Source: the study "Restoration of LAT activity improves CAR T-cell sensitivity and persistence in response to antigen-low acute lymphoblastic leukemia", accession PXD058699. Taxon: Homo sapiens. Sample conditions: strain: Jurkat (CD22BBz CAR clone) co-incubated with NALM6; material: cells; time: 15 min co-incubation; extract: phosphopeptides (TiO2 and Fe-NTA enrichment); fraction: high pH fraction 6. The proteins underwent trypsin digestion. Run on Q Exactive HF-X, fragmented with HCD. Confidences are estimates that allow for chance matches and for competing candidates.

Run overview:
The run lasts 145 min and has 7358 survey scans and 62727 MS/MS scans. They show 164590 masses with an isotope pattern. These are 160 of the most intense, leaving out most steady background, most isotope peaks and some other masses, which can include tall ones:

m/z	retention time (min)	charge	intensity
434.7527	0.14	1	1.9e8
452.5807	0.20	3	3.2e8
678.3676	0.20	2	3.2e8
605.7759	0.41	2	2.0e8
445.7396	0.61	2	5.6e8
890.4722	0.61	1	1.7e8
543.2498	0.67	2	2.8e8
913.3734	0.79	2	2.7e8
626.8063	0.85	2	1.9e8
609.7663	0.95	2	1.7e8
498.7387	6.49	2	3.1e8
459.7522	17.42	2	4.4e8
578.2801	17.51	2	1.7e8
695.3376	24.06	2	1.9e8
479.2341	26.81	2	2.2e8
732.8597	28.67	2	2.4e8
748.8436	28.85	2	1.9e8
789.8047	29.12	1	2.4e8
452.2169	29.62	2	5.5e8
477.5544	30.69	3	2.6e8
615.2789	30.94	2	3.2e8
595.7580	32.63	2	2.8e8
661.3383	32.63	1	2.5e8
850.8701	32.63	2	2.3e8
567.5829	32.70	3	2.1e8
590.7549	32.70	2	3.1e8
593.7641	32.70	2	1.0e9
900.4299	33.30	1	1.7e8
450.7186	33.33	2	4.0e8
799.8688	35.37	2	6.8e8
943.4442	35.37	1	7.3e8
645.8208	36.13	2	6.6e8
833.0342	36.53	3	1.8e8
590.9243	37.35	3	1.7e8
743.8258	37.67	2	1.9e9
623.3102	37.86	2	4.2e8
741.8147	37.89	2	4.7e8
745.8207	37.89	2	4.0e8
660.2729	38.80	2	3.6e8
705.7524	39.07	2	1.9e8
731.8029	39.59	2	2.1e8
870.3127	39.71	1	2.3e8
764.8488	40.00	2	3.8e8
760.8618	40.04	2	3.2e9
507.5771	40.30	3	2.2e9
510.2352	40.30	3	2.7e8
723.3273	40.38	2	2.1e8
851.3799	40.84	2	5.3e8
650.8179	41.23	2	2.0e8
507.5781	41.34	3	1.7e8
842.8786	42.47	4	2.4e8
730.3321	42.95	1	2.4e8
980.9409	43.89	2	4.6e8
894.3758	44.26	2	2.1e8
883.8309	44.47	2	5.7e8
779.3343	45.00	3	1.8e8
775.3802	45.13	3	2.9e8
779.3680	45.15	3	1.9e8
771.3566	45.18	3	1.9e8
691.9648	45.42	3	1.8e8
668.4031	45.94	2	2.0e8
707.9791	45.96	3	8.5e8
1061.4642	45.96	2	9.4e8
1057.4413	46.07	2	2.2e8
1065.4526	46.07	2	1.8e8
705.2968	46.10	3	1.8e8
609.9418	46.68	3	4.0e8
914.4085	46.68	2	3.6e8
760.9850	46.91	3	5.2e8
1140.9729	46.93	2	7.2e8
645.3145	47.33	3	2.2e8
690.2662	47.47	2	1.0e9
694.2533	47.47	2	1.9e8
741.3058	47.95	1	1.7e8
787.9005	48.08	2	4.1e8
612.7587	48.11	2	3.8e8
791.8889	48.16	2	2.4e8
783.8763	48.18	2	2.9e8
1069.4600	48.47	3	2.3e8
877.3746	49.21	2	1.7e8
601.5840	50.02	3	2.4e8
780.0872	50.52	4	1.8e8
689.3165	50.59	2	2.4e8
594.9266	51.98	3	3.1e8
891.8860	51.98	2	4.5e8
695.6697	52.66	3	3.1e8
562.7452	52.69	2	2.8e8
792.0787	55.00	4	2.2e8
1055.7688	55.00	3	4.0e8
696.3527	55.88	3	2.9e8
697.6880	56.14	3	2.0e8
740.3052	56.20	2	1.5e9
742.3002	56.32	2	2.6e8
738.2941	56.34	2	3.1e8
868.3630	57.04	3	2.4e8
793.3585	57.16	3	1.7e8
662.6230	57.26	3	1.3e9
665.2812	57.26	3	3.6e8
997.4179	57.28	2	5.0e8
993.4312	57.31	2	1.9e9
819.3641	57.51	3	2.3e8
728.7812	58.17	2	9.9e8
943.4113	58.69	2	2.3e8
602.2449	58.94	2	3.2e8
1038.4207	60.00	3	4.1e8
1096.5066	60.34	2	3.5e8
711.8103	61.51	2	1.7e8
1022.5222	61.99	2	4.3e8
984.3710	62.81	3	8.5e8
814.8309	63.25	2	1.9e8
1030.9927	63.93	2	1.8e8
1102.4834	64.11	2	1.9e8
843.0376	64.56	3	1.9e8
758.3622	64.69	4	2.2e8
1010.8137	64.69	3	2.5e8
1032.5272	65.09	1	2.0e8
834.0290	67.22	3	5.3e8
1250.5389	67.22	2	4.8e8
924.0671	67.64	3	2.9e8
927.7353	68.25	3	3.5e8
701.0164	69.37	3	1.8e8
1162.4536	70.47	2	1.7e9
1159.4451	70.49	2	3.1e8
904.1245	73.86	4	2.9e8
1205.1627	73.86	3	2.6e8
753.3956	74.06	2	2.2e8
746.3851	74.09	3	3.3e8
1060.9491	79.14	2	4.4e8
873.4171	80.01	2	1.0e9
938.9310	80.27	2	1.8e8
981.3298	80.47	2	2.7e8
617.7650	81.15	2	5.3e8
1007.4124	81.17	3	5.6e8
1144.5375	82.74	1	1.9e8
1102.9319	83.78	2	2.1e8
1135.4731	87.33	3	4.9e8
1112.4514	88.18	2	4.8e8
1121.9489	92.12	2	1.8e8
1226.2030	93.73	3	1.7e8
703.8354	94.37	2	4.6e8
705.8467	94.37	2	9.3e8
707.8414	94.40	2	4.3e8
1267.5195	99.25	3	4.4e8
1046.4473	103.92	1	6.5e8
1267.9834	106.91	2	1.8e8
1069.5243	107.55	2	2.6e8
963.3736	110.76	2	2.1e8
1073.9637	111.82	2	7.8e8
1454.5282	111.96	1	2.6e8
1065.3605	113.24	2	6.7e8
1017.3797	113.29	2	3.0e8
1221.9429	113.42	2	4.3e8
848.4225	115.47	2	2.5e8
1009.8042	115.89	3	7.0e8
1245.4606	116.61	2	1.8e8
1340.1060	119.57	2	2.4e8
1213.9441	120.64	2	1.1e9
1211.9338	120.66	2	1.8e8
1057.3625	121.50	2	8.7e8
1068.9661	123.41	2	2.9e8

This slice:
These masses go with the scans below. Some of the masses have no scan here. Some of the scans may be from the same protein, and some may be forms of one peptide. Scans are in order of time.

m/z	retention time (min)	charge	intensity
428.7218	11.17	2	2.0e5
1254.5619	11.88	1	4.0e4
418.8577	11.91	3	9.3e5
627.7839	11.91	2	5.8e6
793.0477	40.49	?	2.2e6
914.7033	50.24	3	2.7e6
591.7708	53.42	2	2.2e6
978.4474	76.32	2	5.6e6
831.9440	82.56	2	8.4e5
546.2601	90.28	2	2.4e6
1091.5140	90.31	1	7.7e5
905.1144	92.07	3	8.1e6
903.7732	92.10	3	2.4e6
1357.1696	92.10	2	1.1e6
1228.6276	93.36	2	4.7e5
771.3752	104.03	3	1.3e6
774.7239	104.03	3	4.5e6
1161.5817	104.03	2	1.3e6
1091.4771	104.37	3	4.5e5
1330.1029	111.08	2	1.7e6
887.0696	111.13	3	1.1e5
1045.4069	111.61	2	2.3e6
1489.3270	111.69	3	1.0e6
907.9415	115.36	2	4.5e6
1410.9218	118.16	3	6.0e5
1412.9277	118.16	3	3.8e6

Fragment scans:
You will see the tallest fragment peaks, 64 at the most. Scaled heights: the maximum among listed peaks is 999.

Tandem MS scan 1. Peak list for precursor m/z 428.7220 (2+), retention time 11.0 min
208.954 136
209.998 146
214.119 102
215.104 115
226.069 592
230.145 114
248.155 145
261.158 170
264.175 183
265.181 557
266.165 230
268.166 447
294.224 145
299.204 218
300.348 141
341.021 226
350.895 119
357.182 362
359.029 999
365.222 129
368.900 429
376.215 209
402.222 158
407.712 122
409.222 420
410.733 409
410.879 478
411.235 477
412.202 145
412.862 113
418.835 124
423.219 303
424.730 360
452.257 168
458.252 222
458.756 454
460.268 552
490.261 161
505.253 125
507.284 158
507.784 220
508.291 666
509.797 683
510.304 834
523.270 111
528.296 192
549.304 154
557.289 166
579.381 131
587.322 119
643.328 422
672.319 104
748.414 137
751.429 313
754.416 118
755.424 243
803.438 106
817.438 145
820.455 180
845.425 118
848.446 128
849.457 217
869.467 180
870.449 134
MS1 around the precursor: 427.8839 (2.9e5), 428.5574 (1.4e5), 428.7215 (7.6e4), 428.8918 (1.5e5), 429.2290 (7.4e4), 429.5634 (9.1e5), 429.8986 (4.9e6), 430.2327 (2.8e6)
Sequence: NVDVYDK[+4.0251]
Confidence: 40%
Competing matches: other, 60%
Peak labels: 266.165 -> y2+, 528.296 -> y4+, 643.328 -> y5+, 214.119 -> b2+, 248.155 -> y2-H2O+, 412.202 -> y3-NH3+

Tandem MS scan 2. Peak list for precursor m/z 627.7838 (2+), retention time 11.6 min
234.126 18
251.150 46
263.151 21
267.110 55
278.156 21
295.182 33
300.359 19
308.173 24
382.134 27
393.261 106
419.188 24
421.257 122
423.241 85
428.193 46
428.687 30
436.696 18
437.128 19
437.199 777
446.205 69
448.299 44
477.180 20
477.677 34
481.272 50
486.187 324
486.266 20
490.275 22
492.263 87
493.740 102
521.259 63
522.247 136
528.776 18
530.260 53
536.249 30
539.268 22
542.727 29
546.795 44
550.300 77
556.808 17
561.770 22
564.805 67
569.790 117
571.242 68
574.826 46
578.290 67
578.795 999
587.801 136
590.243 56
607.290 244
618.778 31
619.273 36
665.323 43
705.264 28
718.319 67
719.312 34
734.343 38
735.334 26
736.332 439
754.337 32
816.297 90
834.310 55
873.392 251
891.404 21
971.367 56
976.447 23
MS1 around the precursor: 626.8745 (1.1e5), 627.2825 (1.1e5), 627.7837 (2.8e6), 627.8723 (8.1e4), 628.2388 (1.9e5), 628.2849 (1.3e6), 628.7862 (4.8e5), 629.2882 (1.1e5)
Sequence: LGIHEDS[+79.9663]QNR[+6.0201]
Confidence: 99%
Competing matches: -
Peak labels: 295.182 -> y2+, 423.241 -> y3+, 590.243 -> y4+, 705.264 -> y5+, 834.310 -> y6+, 971.367 -> y7+, 486.187 -> y7++, 542.727 -> y8++, 571.242 -> y9++, 421.257 -> b4+, 550.300 -> b5+, 665.323 -> b6+, 278.156 -> y2-NH3+, 492.263 -> y4-H3PO4+, 607.290 -> y5-H3PO4+, 736.332 -> y6-H3PO4+, 816.297 -> y6-H2O+, 873.392 -> y7-H3PO4+, 437.199 -> y7-H3PO4++, 477.180 -> y7-H2O++, 477.677 -> y7-NH3++, 493.740 -> y8-H3PO4++, 522.247 -> y9-H3PO4++, 734.343 -> b7-H3PO4+, 976.447 -> b9-H3PO4+, 393.261 -> a4+, 578.795 -> parent-H3PO4++, 618.778 -> parent-H2O++, 619.273 -> parent-NH3++, 251.150 -> internal IH, 267.110 -> internal HE, 308.173 -> internal GIH, 382.134 -> internal HED

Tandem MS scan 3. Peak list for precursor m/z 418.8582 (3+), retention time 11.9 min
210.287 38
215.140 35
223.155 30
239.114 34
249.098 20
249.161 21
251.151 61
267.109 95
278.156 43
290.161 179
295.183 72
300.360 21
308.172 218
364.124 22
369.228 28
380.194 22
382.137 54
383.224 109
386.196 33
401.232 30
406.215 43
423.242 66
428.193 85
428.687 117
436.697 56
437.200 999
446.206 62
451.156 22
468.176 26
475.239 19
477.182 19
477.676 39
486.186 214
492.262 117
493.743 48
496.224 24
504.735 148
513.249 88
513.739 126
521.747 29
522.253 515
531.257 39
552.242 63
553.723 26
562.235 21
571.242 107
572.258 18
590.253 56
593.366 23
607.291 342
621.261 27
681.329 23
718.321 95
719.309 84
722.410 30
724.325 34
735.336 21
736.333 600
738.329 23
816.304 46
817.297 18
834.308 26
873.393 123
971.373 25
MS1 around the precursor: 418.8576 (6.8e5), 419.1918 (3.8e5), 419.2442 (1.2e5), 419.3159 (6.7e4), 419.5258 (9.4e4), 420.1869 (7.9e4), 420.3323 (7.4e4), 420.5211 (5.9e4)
The same neutral mass as scan 2, in a different charge state and at about the same time. The peaks in common include scan 2's y2+, y3+, y6+, y7+, y7++ and y9++.
Sequence: LGIHEDS[+79.9663]QNR[+6.0201]
Confidence: 99%
Competing matches: -
Peak labels: 295.183 -> y2+, 423.242 -> y3+, 834.308 -> y6+, 971.373 -> y7+, 486.186 -> y7++, 571.242 -> y9++, 278.156 -> y2-NH3+, 406.215 -> y3-NH3+, 492.262 -> y4-H3PO4+, 607.291 -> y5-H3PO4+, 736.333 -> y6-H3PO4+, 816.304 -> y6-H2O+, 873.393 -> y7-H3PO4+, 437.200 -> y7-H3PO4++, 477.182 -> y7-H2O++, 477.676 -> y7-NH3++, 493.743 -> y8-H3PO4++, 522.253 -> y9-H3PO4++, 562.235 -> y9-H2O++, 386.196 -> parent-H3PO4+++, 223.155 -> internal IH-CO, 239.114 -> internal HE-CO, 249.098 -> internal HE-H2O, 251.151 -> internal IH, 267.109 -> internal HE, 308.172 -> internal GIH, 364.124 -> internal HED-H2O, 380.194 -> internal IHE, 382.137 -> internal HED

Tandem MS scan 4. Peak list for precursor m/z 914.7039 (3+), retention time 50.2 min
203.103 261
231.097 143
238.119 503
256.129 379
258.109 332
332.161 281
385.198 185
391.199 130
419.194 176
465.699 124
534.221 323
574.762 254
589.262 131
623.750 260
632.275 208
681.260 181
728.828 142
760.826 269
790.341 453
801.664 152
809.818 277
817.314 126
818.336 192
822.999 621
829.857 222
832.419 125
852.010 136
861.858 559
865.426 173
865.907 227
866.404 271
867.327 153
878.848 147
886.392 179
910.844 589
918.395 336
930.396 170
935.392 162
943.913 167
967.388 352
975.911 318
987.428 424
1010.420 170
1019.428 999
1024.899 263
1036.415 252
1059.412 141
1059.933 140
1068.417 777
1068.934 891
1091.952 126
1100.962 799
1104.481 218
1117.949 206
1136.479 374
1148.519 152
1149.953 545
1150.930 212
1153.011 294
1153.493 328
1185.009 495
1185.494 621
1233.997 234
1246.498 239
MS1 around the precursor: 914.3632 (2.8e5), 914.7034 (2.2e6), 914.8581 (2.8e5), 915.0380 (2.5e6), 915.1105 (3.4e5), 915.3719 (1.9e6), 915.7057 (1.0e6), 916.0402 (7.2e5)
Sequence: TSSPAYSDISDAADDGGSDS[+79.9663]R[+6.0201]SEGM[+15.9949]R[+6.0201]
Confidence: 50%
Competing matches: TSSPAYSDISDAADDGGSDSR[+6.0201]S[+79.9663]EGM[+15.9949]R[+6.0201], 45%
The doubt is over which residue is modified.
Peak labels (first sequence): 385.198 -> y3+, 930.396 -> y7+, 465.699 -> y7++, 1246.498 -> y11+, 623.750 -> y11++, 681.260 -> y12++, 809.818 -> y15++, 867.327 -> y16++, 910.844 -> y17++, 967.388 -> y18++, 1024.899 -> y19++, 1068.417 -> y20++, 1149.953 -> y21++, 1233.997 -> y23++, 822.999 -> y23+++, 852.010 -> y24+++, 832.419 -> y7-H3PO4+, 1148.519 -> y11-H3PO4+, 574.762 -> y11-H3PO4++, 632.275 -> y12-H3PO4++, 760.826 -> y15-H3PO4++, 818.336 -> y16-H3PO4++, 861.858 -> y17-H3PO4++, 878.848 -> y17-CH4SO++, 918.395 -> y18-H3PO4++, 935.392 -> y18-CH4SO++, 975.911 -> y19-H3PO4++, 1019.428 -> y20-H3PO4++, 1036.415 -> y20-CH4SO++, 1059.412 -> y20-H2O++, 1100.962 -> y21-H3PO4++, 1117.949 -> y21-CH4SO++, 1136.479 -> y22-H3PO4++, 1185.009 -> y23-H3PO4++, 258.109 -> b3-H2O+, 589.262 -> b6-H2O+, 238.119 -> internal SPA-H2O, 256.129 -> internal SPA, 332.161 -> internal PAY, 419.194 -> internal SPAY, 534.221 -> internal PAYSD

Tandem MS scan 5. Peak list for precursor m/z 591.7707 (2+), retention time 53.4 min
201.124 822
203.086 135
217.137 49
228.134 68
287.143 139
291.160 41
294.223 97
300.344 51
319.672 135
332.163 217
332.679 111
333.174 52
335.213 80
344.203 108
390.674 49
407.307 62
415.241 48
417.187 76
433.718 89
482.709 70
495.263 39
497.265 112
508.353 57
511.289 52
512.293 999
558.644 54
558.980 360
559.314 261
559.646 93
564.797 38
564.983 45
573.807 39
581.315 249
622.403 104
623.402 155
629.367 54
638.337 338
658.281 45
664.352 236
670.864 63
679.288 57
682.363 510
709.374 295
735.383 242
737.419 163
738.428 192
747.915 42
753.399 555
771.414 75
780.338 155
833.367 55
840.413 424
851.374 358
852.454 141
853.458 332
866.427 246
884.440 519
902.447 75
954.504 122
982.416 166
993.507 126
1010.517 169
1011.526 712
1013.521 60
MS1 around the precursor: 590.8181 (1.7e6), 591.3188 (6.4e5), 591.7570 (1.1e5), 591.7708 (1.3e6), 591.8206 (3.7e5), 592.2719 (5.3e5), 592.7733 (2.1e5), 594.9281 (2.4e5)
Sequence: SLMATS[+79.9663]PAYR[+6.0201]
Confidence: 99%
Competing matches: -
Peak labels: 344.203 -> y2+, 415.241 -> y3+, 512.293 -> y4+, 679.288 -> y5+, 780.338 -> y6+, 390.674 -> y6++, 851.374 -> y7+, 982.416 -> y8+, 201.124 -> b2+, 332.163 -> b3+, 495.263 -> y4-NH3+, 581.315 -> y5-H3PO4+, 291.160 -> y5-H3PO4++, 682.363 -> y6-H3PO4+, 753.399 -> y7-H3PO4+, 833.367 -> y7-H2O+, 417.187 -> y7-H2O++, 884.440 -> y8-H3PO4+, 482.709 -> y8-H2O++, 203.086 -> internal MA

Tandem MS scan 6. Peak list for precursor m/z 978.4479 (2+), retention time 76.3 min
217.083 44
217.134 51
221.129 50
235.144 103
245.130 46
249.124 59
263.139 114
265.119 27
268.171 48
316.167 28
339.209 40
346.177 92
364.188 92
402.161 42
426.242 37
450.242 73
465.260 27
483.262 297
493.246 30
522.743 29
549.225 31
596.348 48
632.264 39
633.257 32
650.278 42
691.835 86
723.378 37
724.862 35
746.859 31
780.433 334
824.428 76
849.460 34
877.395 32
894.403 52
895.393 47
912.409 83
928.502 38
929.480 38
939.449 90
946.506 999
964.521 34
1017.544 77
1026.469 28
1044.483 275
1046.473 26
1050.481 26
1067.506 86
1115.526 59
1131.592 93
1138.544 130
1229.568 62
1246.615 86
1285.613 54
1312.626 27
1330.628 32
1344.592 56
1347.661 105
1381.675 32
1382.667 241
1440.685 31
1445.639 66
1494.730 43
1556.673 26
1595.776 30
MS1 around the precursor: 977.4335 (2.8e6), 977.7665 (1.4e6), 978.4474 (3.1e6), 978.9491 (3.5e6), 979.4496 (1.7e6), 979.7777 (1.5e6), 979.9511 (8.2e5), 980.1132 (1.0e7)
Sequence: VYTFTDNAPS[+79.9663]PSIGSASR[+6.0201]
Confidence: 99%
Competing matches: -
Peak labels: 268.171 -> y2+, 339.209 -> y3+, 426.242 -> y4+, 483.262 -> y5+, 596.348 -> y6+, 780.433 -> y8+, 1044.483 -> y10+, 522.743 -> y10++, 1115.526 -> y11+, 1229.568 -> y12+, 1344.592 -> y13+, 1445.639 -> y14+, 263.139 -> b2+, 364.188 -> b3+, 912.409 -> b8+, 849.460 -> y9-H3PO4+, 946.506 -> y10-H3PO4+, 1026.469 -> y10-H2O+, 1017.544 -> y11-H3PO4+, 1131.592 -> y12-H3PO4+, 1246.615 -> y13-H3PO4+, 1347.661 -> y14-H3PO4+, 1494.730 -> y15-H3PO4+, 1595.776 -> y16-H3PO4+, 245.130 -> b2-H2O+, 346.177 -> b3-H2O+, 493.246 -> b4-H2O+, 894.403 -> b8-H2O+, 895.393 -> b8-NH3+, 235.144 -> a2+, 217.083 -> internal TD, 221.129 -> internal TF-CO, 249.124 -> internal TF, 265.119 -> internal YT, 402.161 -> internal TDNA

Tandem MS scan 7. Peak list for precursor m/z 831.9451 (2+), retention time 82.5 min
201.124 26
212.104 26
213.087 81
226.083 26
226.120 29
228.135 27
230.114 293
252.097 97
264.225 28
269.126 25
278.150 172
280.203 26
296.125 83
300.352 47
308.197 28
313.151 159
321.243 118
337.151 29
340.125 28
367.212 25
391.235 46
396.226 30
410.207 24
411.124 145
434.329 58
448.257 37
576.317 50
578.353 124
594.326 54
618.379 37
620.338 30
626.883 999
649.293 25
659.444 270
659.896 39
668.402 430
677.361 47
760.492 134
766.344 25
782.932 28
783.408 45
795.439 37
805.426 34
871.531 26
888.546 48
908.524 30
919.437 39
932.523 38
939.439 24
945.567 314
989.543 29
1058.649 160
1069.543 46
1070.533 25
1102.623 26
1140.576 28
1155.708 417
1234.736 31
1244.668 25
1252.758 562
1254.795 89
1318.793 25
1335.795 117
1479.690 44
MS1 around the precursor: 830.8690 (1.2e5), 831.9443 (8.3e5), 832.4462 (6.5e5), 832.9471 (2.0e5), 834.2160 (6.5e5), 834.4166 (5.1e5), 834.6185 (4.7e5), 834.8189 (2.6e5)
Sequence: TQT[+79.9663]PPLGQTPQLGLK[+4.0251]
Confidence: 99%
Competing matches: -
Peak labels: 264.225 -> y2+, 321.243 -> y3+, 434.329 -> y4+, 659.444 -> y6+, 760.492 -> y7+, 888.546 -> y8+, 945.567 -> y9+, 1058.649 -> y10+, 1155.708 -> y11+, 578.353 -> y11++, 1252.758 -> y12+, 626.883 -> y12++, 230.114 -> b2+, 411.124 -> b3+, 871.531 -> y8-NH3+, 1234.736 -> y12-H2O+, 618.379 -> y12-NH3++, 1335.795 -> y13-H3PO4+, 668.402 -> y13-H3PO4++, 212.104 -> b2-H2O+, 213.087 -> b2-NH3+, 313.151 -> b3-H3PO4+, 410.207 -> b4-H3PO4+, 620.338 -> b6-H3PO4+, 677.361 -> b7-H3PO4+, 805.426 -> b8-H3PO4+, 1244.668 -> b12-H3PO4+, 226.120 -> internal PQ, 308.197 -> internal PPL, 396.226 -> internal PLGQ, 594.326 -> internal PPLGQT

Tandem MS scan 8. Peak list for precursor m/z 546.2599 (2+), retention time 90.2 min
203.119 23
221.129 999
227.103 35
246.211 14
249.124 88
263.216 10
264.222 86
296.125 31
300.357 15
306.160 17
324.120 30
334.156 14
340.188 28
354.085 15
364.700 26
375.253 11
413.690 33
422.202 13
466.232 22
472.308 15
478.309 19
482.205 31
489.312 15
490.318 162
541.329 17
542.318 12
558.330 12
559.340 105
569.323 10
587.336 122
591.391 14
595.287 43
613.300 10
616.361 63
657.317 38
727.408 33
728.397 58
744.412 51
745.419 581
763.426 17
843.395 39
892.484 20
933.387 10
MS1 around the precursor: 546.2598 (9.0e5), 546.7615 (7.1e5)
Sequence: TFWS[+79.9663]PELK[+4.0251]
Confidence: 99%
Competing matches: -
Peak labels: 264.222 -> y2+, 490.318 -> y4+, 657.317 -> y5+, 843.395 -> y6+, 422.202 -> y6++, 249.124 -> b2+, 246.211 -> y2-H2O+, 375.253 -> y3-H2O+, 472.308 -> y4-H2O+, 559.340 -> y5-H3PO4+, 745.419 -> y6-H3PO4+, 413.690 -> y6-NH3++, 892.484 -> y7-H3PO4+, 221.129 -> a2+, 227.103 -> internal PE, 306.160 -> internal FW-CO, 334.156 -> internal FW, 340.188 -> internal PEL, 354.085 -> internal WS[+79.9663]

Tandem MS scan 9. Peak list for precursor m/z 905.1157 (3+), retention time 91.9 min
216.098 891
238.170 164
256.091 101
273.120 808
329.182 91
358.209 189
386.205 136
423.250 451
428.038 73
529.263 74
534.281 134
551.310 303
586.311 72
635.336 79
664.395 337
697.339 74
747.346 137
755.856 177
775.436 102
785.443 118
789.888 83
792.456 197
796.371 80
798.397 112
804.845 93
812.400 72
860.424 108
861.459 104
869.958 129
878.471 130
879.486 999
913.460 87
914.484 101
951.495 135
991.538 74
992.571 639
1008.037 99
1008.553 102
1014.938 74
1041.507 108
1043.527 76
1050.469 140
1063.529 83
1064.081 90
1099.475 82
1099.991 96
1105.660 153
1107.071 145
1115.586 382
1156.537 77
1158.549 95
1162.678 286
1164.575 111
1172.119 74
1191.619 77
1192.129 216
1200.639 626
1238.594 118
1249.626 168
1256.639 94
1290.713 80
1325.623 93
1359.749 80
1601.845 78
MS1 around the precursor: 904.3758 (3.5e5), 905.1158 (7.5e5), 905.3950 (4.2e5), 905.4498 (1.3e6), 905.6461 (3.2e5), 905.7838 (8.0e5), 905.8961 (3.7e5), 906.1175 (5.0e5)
Sequence: SQGLSQLYHNQS[+79.9663]QGLLSQLQGQSK[+4.0251]
Confidence: 99%
Competing matches: -
Peak labels: 238.170 -> y2+, 423.250 -> y4+, 551.310 -> y5+, 664.395 -> y6+, 792.456 -> y7+, 879.486 -> y8+, 992.571 -> y9+, 1105.660 -> y10+, 1162.678 -> y11+, 1164.575 -> y20++, 1249.626 -> y22++, 216.098 -> b2+, 273.120 -> b3+, 386.205 -> b4+, 804.845 -> b14++, 1238.594 -> b22++, 534.281 -> y5-NH3+, 775.436 -> y7-NH3+, 1359.749 -> y13-H3PO4+, 1601.845 -> y15-H3PO4+, 869.958 -> y16-H3PO4++, 951.495 -> y17-H3PO4++, 1008.037 -> y18-H3PO4++, 1115.586 -> y20-H3PO4++, 1172.119 -> y21-H3PO4++, 1200.639 -> y22-H3PO4++, 256.091 -> b3-NH3+, 860.424 -> b8-NH3+, 1325.623 -> b12-H3PO4+, 755.856 -> b14-H3PO4++, 812.400 -> b15-H3PO4++, 358.209 -> a4+, 329.182 -> internal LSQ

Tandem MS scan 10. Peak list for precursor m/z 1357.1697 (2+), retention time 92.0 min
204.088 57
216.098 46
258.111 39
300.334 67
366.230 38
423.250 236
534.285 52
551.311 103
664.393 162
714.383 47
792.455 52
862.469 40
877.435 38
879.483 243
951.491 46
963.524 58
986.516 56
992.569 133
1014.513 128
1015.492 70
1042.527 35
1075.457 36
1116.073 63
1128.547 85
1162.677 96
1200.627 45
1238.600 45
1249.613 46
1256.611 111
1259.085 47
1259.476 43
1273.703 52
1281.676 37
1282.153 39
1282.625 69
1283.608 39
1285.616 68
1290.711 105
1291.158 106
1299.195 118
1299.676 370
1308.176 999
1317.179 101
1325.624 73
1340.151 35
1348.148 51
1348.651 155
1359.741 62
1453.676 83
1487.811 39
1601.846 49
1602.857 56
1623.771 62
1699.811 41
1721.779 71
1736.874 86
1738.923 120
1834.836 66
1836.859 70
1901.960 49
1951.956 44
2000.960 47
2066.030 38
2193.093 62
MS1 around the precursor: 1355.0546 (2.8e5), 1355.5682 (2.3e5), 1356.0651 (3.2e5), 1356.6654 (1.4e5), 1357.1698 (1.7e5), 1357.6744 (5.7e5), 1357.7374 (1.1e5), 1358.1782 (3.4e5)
The same neutral mass as scan 9, in a different charge state and at about the same time. The peaks in common include that scan's y4+, y5+, y6+, y7+, y8+, y9+, y11+ and y22++.
Sequence: SQGLSQLYHNQS[+79.9663]QGLLSQLQGQSK[+4.0251]
Confidence: 99%
Competing matches: -
Peak labels: 366.230 -> y3+, 423.250 -> y4+, 551.311 -> y5+, 664.393 -> y6+, 792.455 -> y7+, 879.483 -> y8+, 992.569 -> y9+, 1162.677 -> y11+, 1290.711 -> y12+, 1699.811 -> y15+, 1836.859 -> y16+, 1249.613 -> y22++, 216.098 -> b2+, 714.383 -> b7+, 877.435 -> b8+, 1014.513 -> b9+, 1128.547 -> b10+, 1256.611 -> b11+, 1721.779 -> b15+, 1834.836 -> b16+, 1238.600 -> b22++, 534.285 -> y5-NH3+, 862.469 -> y8-NH3+, 1273.703 -> y12-NH3+, 1359.741 -> y13-H3PO4+, 1487.811 -> y14-H3PO4+, 1601.846 -> y15-H3PO4+, 1738.923 -> y16-H3PO4+, 1901.960 -> y17-H3PO4+, 951.491 -> y17-H3PO4++, 1200.627 -> y22-H3PO4++, 1325.624 -> b12-H3PO4+, 1453.676 -> b13-H3PO4+, 1623.771 -> b15-H3PO4+, 1736.874 -> b16-H3PO4+, 1951.956 -> b18-H3PO4+, 2193.093 -> b20-H3PO4+, 1308.176 -> parent-H3PO4++, 1348.148 -> parent-H2O++, 1348.651 -> parent-NH3++, 1602.857 -> y15-H3PO4+ M+1

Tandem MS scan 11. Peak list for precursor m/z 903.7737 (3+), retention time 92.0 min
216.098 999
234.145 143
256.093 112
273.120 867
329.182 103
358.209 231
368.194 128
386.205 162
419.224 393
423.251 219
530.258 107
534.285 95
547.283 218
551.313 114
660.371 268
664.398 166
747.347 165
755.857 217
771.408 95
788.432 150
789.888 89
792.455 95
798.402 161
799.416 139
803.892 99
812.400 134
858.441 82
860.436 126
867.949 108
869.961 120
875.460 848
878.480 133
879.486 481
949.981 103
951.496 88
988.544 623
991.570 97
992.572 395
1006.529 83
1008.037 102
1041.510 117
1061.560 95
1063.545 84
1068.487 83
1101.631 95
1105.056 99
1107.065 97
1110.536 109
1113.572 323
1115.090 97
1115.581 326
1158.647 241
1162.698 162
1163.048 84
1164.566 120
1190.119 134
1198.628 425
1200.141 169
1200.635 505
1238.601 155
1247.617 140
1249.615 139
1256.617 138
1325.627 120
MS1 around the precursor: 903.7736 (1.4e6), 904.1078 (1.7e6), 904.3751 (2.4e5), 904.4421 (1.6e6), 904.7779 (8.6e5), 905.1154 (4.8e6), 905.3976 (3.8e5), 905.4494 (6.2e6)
Compared with scan 10, this peptide measures about 4.03 Da lighter. The peaks in common include scan 10's b2+, b11+ and b22++. Shifted by that mass: scan 10's y4+ to 419.224, y5+ to 547.283, y6+ to 660.371, y7+ to 788.432, y8+ to 875.460.
Sequence: SQGLSQLYHNQS[+79.9663]QGLLSQLQGQSK
Confidence: 98%
Competing matches: -
Peak labels: 234.145 -> y2+, 419.224 -> y4+, 547.283 -> y5+, 660.371 -> y6+, 788.432 -> y7+, 875.460 -> y8+, 988.544 -> y9+, 1101.631 -> y10+, 551.313 -> y10++, 1158.647 -> y11+, 1247.617 -> y22++, 216.098 -> b2+, 273.120 -> b3+, 386.205 -> b4+, 1256.617 -> b11+, 1238.601 -> b22++, 530.258 -> y5-NH3+, 771.408 -> y7-NH3+, 858.441 -> y8-NH3+, 799.416 -> y15-H3PO4++, 867.949 -> y16-H3PO4++, 1113.572 -> y20-H3PO4++, 1198.628 -> y22-H3PO4++, 256.093 -> b3-NH3+, 368.194 -> b4-H2O+, 1110.536 -> b10-H2O+, 1325.627 -> b12-H3PO4+, 755.857 -> b14-H3PO4++, 812.400 -> b15-H3PO4++, 358.209 -> a4+, 329.182 -> internal LSQ

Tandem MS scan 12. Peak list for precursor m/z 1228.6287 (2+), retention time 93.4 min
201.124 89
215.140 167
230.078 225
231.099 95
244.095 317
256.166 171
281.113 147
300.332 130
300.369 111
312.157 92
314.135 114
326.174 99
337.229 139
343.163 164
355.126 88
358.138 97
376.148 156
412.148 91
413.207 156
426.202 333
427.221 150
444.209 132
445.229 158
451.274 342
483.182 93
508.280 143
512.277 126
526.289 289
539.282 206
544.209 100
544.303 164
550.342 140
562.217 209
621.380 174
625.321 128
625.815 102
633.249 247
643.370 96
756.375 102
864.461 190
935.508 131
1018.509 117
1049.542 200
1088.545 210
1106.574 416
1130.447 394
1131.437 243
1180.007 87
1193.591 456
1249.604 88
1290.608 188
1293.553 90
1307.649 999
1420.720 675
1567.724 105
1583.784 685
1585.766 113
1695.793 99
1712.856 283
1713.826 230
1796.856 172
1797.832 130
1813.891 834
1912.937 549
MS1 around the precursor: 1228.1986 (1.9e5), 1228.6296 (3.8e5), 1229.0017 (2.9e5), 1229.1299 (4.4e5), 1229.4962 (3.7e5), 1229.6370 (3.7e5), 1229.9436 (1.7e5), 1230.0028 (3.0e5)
Sequence: LTETVVTEYLNSGNANEAVNGVR[+6.0201]
Confidence: 99%
Competing matches: -
Peak labels: 337.229 -> y3+, 451.274 -> y4+, 550.342 -> y5+, 621.380 -> y6+, 864.461 -> y8+, 935.508 -> y9+, 1049.542 -> y10+, 1106.574 -> y11+, 1193.591 -> y12+, 1307.649 -> y13+, 1420.720 -> y14+, 1583.784 -> y15+, 1712.856 -> y16+, 1813.891 -> y17+, 1912.937 -> y18+, 215.140 -> b2+, 445.229 -> b4+, 544.303 -> b5+, 643.370 -> b6+, 1088.545 -> y11-H2O+, 1290.608 -> y13-NH3+, 1695.793 -> y16-NH3+, 1796.856 -> y17-NH3+, 326.174 -> b3-H2O+, 427.221 -> b4-H2O+, 526.289 -> b5-H2O+, 1018.509 -> b9-H2O+, 201.124 -> internal TV, 231.099 -> internal TE, 244.095 -> internal NE

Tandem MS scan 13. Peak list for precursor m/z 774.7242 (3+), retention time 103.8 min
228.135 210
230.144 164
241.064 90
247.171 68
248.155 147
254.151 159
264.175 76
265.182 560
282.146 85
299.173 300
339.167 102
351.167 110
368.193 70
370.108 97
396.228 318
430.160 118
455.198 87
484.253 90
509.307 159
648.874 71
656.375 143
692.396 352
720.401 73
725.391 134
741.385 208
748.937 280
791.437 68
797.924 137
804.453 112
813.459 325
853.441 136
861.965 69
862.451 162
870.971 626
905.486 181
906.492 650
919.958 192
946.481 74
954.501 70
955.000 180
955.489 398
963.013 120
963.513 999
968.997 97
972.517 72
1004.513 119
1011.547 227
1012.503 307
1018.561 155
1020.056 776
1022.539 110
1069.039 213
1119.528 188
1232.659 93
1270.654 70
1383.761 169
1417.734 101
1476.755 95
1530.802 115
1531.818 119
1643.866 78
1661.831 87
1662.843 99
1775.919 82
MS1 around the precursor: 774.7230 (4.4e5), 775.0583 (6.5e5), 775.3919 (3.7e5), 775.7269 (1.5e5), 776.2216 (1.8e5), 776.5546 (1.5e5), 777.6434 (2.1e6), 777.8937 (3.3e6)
Sequence: GQLNADEISLR[+6.0201]PAQS[+79.9663]FLMNK[+4.0251]
Confidence: 99%
Competing matches: -
Peak labels: 265.182 -> y2+, 396.228 -> y3+, 509.307 -> y4+, 656.375 -> y5+, 1119.528 -> y9+, 741.385 -> y12++, 797.924 -> y13++, 862.451 -> y14++, 919.958 -> y15++, 955.489 -> y16++, 1012.503 -> y17++, 1069.039 -> y18++, 299.173 -> b3+, 484.253 -> b5+, 247.171 -> y2-H2O+, 248.155 -> y2-NH3+, 725.391 -> y6-H3PO4+, 648.874 -> y11-H3PO4++, 692.396 -> y12-H3PO4++, 748.937 -> y13-H3PO4++, 813.459 -> y14-H3PO4++, 870.971 -> y15-H3PO4++, 906.492 -> y16-H3PO4++, 946.481 -> y16-H2O++, 963.513 -> y17-H3PO4++, 1020.056 -> y18-H3PO4++, 282.146 -> b3-NH3+, 228.135 -> internal LN, 430.160 -> internal NADE

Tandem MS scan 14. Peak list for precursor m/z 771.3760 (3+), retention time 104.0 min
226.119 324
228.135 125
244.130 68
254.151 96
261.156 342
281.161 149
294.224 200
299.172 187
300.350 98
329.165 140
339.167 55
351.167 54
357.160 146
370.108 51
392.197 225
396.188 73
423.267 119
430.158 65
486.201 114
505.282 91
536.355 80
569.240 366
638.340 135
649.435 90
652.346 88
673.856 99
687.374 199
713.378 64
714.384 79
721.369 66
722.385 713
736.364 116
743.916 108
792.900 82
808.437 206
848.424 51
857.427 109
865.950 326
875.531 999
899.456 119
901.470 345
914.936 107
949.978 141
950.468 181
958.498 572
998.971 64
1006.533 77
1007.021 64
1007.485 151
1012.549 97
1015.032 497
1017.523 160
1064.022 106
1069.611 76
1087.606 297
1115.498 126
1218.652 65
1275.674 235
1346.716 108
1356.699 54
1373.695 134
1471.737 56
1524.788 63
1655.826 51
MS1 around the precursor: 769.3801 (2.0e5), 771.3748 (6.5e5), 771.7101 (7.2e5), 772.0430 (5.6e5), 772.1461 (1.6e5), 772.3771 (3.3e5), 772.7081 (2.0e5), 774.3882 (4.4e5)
Compared with scan 13, this peptide measures about 10.04 Da lighter. Recurring here: that scan's b3+. Shifted by that mass, divided by the ion's charge: scan 13's y12++ to 736.364, y13++ to 792.900, y14++ to 857.427, y15++ to 914.936, y16++ to 950.468.
Sequence: GQLNADEISLRPAQS[+79.9663]FLMNK
Confidence: 99%
Competing matches: -
Peak labels: 261.156 -> y2+, 392.197 -> y3+, 505.282 -> y4+, 652.346 -> y5+, 1115.498 -> y9+, 1471.737 -> y12+, 736.364 -> y12++, 792.900 -> y13++, 857.427 -> y14++, 914.936 -> y15++, 950.468 -> y16++, 1007.485 -> y17++, 1064.022 -> y18++, 299.172 -> b3+, 244.130 -> y2-NH3+, 721.369 -> y6-H3PO4+, 1017.523 -> y9-H3PO4+, 687.374 -> y12-H3PO4++, 743.916 -> y13-H3PO4++, 808.437 -> y14-H3PO4++, 848.424 -> y14-H2O++, 865.950 -> y15-H3PO4++, 901.470 -> y16-H3PO4++, 958.498 -> y17-H3PO4++, 998.971 -> y17-NH3++, 1015.032 -> y18-H3PO4++, 281.161 -> b3-H2O+, 396.188 -> b4-NH3+, 228.135 -> internal LN, 430.158 -> internal NADE

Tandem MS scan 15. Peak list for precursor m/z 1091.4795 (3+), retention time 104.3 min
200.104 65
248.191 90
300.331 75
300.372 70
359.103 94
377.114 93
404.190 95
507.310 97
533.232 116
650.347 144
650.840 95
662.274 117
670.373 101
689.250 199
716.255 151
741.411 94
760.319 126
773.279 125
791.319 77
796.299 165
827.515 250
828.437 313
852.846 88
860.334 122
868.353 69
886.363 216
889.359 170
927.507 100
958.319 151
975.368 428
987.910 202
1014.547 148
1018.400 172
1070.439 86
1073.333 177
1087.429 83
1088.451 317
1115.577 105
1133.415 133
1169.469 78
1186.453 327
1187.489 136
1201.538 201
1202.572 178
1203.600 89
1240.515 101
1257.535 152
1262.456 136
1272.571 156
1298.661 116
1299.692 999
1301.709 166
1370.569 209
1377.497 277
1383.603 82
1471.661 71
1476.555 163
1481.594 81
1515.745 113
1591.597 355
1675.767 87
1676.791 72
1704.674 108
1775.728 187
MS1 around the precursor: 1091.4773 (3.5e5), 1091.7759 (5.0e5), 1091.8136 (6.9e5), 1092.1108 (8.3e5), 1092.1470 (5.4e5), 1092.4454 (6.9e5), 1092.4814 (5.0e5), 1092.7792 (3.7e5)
Sequence: IS[+79.9663]DC[+57.0215]EEGLSNVALEC[+57.0215]SEPSTSVSAYDQLK[+4.0251]
Confidence: 95%
Competing matches: -
Peak labels: 507.310 -> y4+, 670.373 -> y5+, 741.411 -> y6+, 828.437 -> y7+, 927.507 -> y8+, 1014.547 -> y9+, 1115.577 -> y10+, 1299.692 -> y12+, 650.347 -> y12++, 1515.745 -> y14+, 1675.767 -> y15+, 716.255 -> b6-H3PO4+, 773.279 -> b7-H3PO4+, 886.363 -> b8-H3PO4+, 1087.429 -> b10-H3PO4+, 1257.535 -> b12-H3PO4+, 359.103 -> internal EC[+57.0215]S-H2O, 377.114 -> internal EC[+57.0215]S

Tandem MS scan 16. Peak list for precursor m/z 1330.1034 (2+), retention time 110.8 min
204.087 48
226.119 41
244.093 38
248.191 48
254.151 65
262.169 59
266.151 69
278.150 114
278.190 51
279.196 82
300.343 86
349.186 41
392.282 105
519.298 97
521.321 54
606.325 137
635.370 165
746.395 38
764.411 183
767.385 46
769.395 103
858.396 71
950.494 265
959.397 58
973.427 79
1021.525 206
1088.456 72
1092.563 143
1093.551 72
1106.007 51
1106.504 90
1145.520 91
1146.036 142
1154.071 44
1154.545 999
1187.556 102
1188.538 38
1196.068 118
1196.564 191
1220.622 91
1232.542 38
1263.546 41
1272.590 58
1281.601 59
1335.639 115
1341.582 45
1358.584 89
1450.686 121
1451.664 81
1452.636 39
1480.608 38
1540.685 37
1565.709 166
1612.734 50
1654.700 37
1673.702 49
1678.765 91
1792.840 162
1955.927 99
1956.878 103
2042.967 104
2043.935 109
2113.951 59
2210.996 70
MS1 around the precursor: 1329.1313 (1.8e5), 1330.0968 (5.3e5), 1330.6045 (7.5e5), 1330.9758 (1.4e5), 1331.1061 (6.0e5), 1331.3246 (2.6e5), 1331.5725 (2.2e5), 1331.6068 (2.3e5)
Sequence: GLT[+79.9663]PPASYNLDDDQAAWENELQK[+4.0251]
Confidence: 99%
Competing matches: -
Peak labels: 279.196 -> y2+, 392.282 -> y3+, 521.321 -> y4+, 635.370 -> y5+, 764.411 -> y6+, 950.494 -> y7+, 1021.525 -> y8+, 1092.563 -> y9+, 1220.622 -> y10+, 1335.639 -> y11+, 1450.686 -> y12+, 1565.709 -> y13+, 1678.765 -> y14+, 1792.840 -> y15+, 1955.927 -> y16+, 2113.951 -> y18+, 2210.996 -> y19+, 1106.007 -> y19++, 1154.545 -> y20++, 262.169 -> y2-NH3+, 746.395 -> y6-H2O+, 1145.520 -> y20-H2O++, 1146.036 -> y20-NH3++, 1196.068 -> y21-H3PO4++, 254.151 -> b3-H3PO4+, 519.298 -> b6-H3PO4+, 606.325 -> b7-H3PO4+, 769.395 -> b8-H3PO4+, 1341.582 -> b13-H3PO4+, 1540.685 -> b15-H3PO4+, 244.093 -> internal DQ, 266.151 -> internal PPA, 1106.504 -> y19++ M+1, 1196.564 -> y21-H3PO4++ M+1

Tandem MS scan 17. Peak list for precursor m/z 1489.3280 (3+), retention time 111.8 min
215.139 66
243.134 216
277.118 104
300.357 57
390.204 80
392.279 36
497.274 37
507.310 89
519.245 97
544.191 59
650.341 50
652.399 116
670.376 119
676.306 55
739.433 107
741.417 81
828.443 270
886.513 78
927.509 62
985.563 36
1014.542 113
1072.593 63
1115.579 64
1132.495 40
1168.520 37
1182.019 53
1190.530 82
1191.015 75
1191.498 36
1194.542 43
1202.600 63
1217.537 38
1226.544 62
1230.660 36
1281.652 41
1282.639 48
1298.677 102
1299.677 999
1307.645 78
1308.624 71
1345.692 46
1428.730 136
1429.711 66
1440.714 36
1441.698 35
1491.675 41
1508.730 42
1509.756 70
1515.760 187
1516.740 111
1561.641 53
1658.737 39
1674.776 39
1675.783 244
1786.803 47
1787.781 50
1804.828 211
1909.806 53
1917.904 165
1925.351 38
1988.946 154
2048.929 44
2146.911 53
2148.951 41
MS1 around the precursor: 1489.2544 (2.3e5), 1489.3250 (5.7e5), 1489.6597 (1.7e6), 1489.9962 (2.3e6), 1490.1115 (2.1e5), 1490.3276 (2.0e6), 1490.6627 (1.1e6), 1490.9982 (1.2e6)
Compared with scan 15, this peptide measures about 1193.55 Da heavier. Shared peaks include that scan's y7+, y8+, y9+, y10+, y12+, y12++, y14+ and y15+.
Sequence: LEFEPDSEDK[+4.0251]IS[+79.9663]DC[+57.0215]EEGLSNVALEC[+57.0215]SEPSTSVSAYDQLK[+4.0251]
Confidence: 70%
Competing matches: LEFEPDSEDK[+4.0251]ISDC[+57.0215]EEGLS[+79.9663]NVALEC[+57.0215]SEPSTSVSAYDQLK[+4.0251], 25%
The doubt is over which residue is modified.
Peak labels (first sequence): 392.279 -> y3+, 507.310 -> y4+, 670.376 -> y5+, 741.417 -> y6+, 828.443 -> y7+, 927.509 -> y8+, 1014.542 -> y9+, 1115.579 -> y10+, 1299.677 -> y12+, 650.341 -> y12++, 1428.730 -> y13+, 1515.760 -> y14+, 1675.783 -> y15+, 1804.828 -> y16+, 1917.904 -> y17+, 1988.946 -> y18+, 243.134 -> b2+, 390.204 -> b3+, 519.245 -> b4+, 1194.542 -> b10+, 1307.645 -> b11+, 1281.652 -> y12-H2O+, 1282.639 -> y12-NH3+, 1658.737 -> y15-NH3+, 1786.803 -> y16-H2O+, 1787.781 -> y16-NH3+, 1925.351 -> y35-H3PO4++, 1491.675 -> b13-H3PO4+, 1909.806 -> b16-H3PO4+, 1190.530 -> b21-H3PO4++, 215.139 -> a2+, 277.118 -> internal EF, 544.191 -> internal PDSED, 676.306 -> internal PDSEDK[+4.0251]

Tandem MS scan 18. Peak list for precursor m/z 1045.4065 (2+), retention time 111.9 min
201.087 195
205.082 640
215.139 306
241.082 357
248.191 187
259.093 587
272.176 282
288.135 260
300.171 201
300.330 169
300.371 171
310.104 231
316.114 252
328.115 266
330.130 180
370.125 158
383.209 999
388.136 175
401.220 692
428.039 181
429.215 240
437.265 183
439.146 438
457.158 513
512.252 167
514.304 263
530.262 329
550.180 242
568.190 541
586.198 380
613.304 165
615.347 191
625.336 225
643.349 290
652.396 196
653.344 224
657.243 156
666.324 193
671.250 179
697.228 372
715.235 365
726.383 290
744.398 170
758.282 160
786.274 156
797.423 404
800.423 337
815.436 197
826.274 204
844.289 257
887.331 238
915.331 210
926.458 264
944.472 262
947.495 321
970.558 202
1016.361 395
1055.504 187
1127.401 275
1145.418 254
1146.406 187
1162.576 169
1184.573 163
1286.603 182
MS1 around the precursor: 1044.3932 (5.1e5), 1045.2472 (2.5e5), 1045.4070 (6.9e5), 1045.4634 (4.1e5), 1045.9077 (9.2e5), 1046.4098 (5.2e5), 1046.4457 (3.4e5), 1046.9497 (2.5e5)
Sequence: LTWLETAEEEES[+79.9663]EEEAD
Confidence: 99%
Competing matches: -
Peak labels: 205.082 -> y2+, 215.139 -> b2+, 401.220 -> b3+, 514.304 -> b4+, 643.349 -> b5+, 744.398 -> b6+, 815.436 -> b7+, 944.472 -> b8+, 316.114 -> y3-H2O+, 383.209 -> b3-H2O+, 625.336 -> b5-H2O+, 726.383 -> b6-H2O+, 797.423 -> b7-H2O+, 926.458 -> b8-H2O+, 1055.504 -> b9-H2O+, 615.347 -> a5+, 330.130 -> internal AEE, 370.125 -> internal EEE-H2O, 388.136 -> internal EEE, 429.215 -> internal WLE, 530.262 -> internal TWLE

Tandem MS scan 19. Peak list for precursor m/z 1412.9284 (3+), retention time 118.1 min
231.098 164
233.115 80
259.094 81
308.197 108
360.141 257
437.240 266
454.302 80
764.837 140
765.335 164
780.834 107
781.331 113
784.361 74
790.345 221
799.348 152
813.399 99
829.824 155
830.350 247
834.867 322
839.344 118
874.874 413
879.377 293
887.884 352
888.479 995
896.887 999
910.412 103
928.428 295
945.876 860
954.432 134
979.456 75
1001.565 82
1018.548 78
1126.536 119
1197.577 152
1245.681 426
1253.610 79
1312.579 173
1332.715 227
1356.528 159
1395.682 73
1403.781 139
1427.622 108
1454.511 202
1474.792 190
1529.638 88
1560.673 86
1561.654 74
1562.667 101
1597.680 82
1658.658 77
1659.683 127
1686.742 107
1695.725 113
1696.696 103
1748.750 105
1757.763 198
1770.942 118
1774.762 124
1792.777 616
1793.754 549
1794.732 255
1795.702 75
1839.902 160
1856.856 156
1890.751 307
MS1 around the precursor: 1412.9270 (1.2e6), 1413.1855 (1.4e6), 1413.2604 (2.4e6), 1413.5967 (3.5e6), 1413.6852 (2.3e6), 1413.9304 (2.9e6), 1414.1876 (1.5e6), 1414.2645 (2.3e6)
Sequence: LGLGIDEDDPTADDTSAAVTEEMPPLEGDDDTS[+79.9663]R[+6.0201]MEEVD
Confidence: 65%
Competing matches: LGLGIDEDDPTADDTSAAVTEEMPPLEGDDDT[+79.9663]SR[+6.0201]MEEVD, 25%
The doubt is over which residue is modified.
Peak labels (first sequence): 233.115 -> y2+, 784.361 -> y6+, 1454.511 -> y12+, 1890.751 -> y16+, 945.876 -> y16++, 454.302 -> b5+, 813.399 -> b8+, 928.428 -> b9+, 1126.536 -> b11+, 1197.577 -> b12+, 1312.579 -> b13+, 1427.622 -> b14+, 1686.742 -> b17+, 1757.763 -> b18+, 1856.856 -> b19+, 954.432 -> y8-H3PO4+, 1356.528 -> y12-H3PO4+, 1695.725 -> y15-H3PO4+, 1792.777 -> y16-H3PO4+, 896.887 -> y16-H3PO4++, 910.412 -> b9-H2O+, 1597.680 -> b16-H2O+, 308.197 -> internal PPL, 360.141 -> internal TEE, 437.240 -> internal PPLE

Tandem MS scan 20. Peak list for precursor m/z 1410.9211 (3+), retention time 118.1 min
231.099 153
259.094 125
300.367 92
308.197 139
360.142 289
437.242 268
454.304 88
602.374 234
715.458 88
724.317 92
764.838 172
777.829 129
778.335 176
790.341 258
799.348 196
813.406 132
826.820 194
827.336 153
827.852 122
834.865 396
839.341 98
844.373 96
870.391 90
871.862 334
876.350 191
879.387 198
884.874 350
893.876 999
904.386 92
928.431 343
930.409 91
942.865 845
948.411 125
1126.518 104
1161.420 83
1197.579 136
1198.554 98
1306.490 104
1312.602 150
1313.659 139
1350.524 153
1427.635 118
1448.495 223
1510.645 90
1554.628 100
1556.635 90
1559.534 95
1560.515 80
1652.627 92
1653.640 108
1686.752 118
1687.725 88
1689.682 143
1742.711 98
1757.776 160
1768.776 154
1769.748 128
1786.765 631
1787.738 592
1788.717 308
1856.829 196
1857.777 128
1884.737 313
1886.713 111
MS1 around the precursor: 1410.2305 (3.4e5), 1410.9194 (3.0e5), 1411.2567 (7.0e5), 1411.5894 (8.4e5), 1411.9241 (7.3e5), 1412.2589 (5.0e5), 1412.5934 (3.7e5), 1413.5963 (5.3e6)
Sequence: LGLGIDEDDPTADDTSAAVTEEMPPLEGDDDTS[+79.9663]RMEEVD
Confidence: 75%
Competing matches: LGLGIDEDDPTADDTSAAVTEEMPPLEGDDDT[+79.9663]SRMEEVD, 15%
The doubt is over which residue is modified.
Peak labels (first sequence): 778.335 -> y6+, 1161.420 -> y9+, 1448.495 -> y12+, 1884.737 -> y16+, 942.865 -> y16++, 454.304 -> b5+, 813.406 -> b8+, 928.431 -> b9+, 1126.518 -> b11+, 1197.579 -> b12+, 1312.602 -> b13+, 1427.635 -> b14+, 1686.752 -> b17+, 1757.776 -> b18+, 1856.829 -> b19+, 948.411 -> y8-H3PO4+, 1350.524 -> y12-H3PO4+, 1559.534 -> y13-H2O+, 1560.515 -> y13-NH3+, 1689.682 -> y15-H3PO4+, 1786.765 -> y16-H3PO4+, 893.876 -> y16-H3PO4++, 1554.628 -> y29-H3PO4++, 1510.645 -> b15-H2O+, 231.099 -> internal TE, 259.094 -> internal EE, 308.197 -> internal PPL, 360.142 -> internal TEE, 437.242 -> internal PPLE

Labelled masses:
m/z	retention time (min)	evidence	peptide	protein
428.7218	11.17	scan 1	NVDVYDK[+4.0251] (only a guess)	EIF4G2, if the peptide is right
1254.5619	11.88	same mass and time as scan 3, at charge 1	LGIHEDS[+79.9663]QNR[+6.0201]	HSP90AA1
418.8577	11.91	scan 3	LGIHEDS[+79.9663]QNR[+6.0201]	HSP90AA1
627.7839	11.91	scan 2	LGIHEDS[+79.9663]QNR[+6.0201]	HSP90AA1
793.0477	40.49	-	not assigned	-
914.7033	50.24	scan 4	TSSPAYSDISDAADDGGSDS[+79.9663]R[+6.0201]SEGM[+15.9949]R[+6.0201] (site uncertain)	ZNF608
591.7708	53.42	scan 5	SLMATS[+79.9663]PAYR[+6.0201]	ZNF608
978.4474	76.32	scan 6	VYTFTDNAPS[+79.9663]PSIGSASR[+6.0201]	ZNF608
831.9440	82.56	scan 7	TQT[+79.9663]PPLGQTPQLGLK[+4.0251]	EIF4G2
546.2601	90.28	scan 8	TFWS[+79.9663]PELK[+4.0251]	ERC1 (or a close relative)
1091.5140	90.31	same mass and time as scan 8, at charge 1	TFWS[+79.9663]PELK[+4.0251]	ERC1 (or a close relative)
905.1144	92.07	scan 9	SQGLSQLYHNQS[+79.9663]QGLLSQLQGQSK[+4.0251]	EIF4G2
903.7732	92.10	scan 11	SQGLSQLYHNQS[+79.9663]QGLLSQLQGQSK	EIF4G2
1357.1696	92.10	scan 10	SQGLSQLYHNQS[+79.9663]QGLLSQLQGQSK[+4.0251]	EIF4G2
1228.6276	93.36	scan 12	LTETVVTEYLNSGNANEAVNGVR[+6.0201]	EIF4G2
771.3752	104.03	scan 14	GQLNADEISLRPAQS[+79.9663]FLMNK	EIF4G2
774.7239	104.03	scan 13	GQLNADEISLR[+6.0201]PAQS[+79.9663]FLMNK[+4.0251]	EIF4G2
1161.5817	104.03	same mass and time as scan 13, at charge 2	GQLNADEISLR[+6.0201]PAQS[+79.9663]FLMNK[+4.0251]	EIF4G2
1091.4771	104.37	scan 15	IS[+79.9663]DC[+57.0215]EEGLSNVALEC[+57.0215]SEPSTSVSAYDQLK[+4.0251]	ZNF608
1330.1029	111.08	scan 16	GLT[+79.9663]PPASYNLDDDQAAWENELQK[+4.0251]	ERC1
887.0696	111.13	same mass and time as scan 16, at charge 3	GLT[+79.9663]PPASYNLDDDQAAWENELQK[+4.0251]	ERC1
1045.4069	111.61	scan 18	LTWLETAEEEES[+79.9663]EEEAD	EIF4G2
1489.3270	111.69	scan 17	LEFEPDSEDK[+4.0251]IS[+79.9663]DC[+57.0215]EEGLSNVALEC[+57.0215]SEPSTSVSAYDQLK[+4.0251] (site uncertain)	ZNF608
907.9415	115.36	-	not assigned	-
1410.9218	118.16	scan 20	LGLGIDEDDPTADDTSAAVTEEMPPLEGDDDTS[+79.9663]RMEEVD (site uncertain)	HSP90AA1
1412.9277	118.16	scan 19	LGLGIDEDDPTADDTSAAVTEEMPPLEGDDDTS[+79.9663]R[+6.0201]MEEVD (site uncertain)	HSP90AA1

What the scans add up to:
- Scans 2, 3, 19 and 20: 2 peptides of Heat shock protein HSP 90-alpha (HSP90AA1, P07900). These scans cover residues 447-456 and 694-732 of its 732 residues.
- Scans 4, 5, 6, 15 and 17: 5 peptides of Zinc finger protein 608 (ZNF608, Q9ULD9). These scans cover residues 585-623, 886-903, 934-959 and 1093-1102 of its 1512 residues.
- Scans 7, 9, 10, 11, 12, 13, 14 and 18: 5 peptides of Eukaryotic translation initiation factor 4 gamma 2 (EIF4G2, P78344). These scans cover residues 432-455, 465-484, 506-520, 547-569 and 891-907 of its 907 residues. Scan 1 may belong here too.
- Scans 8 and 16: 2 peptides of ELKS/Rab6-interacting/CAST family member 1 (ERC1, Q8IUD2). These scans cover residues 188-195 and 1044-1066 of its 1116 residues. 1 of the peptides could also come from a close relative.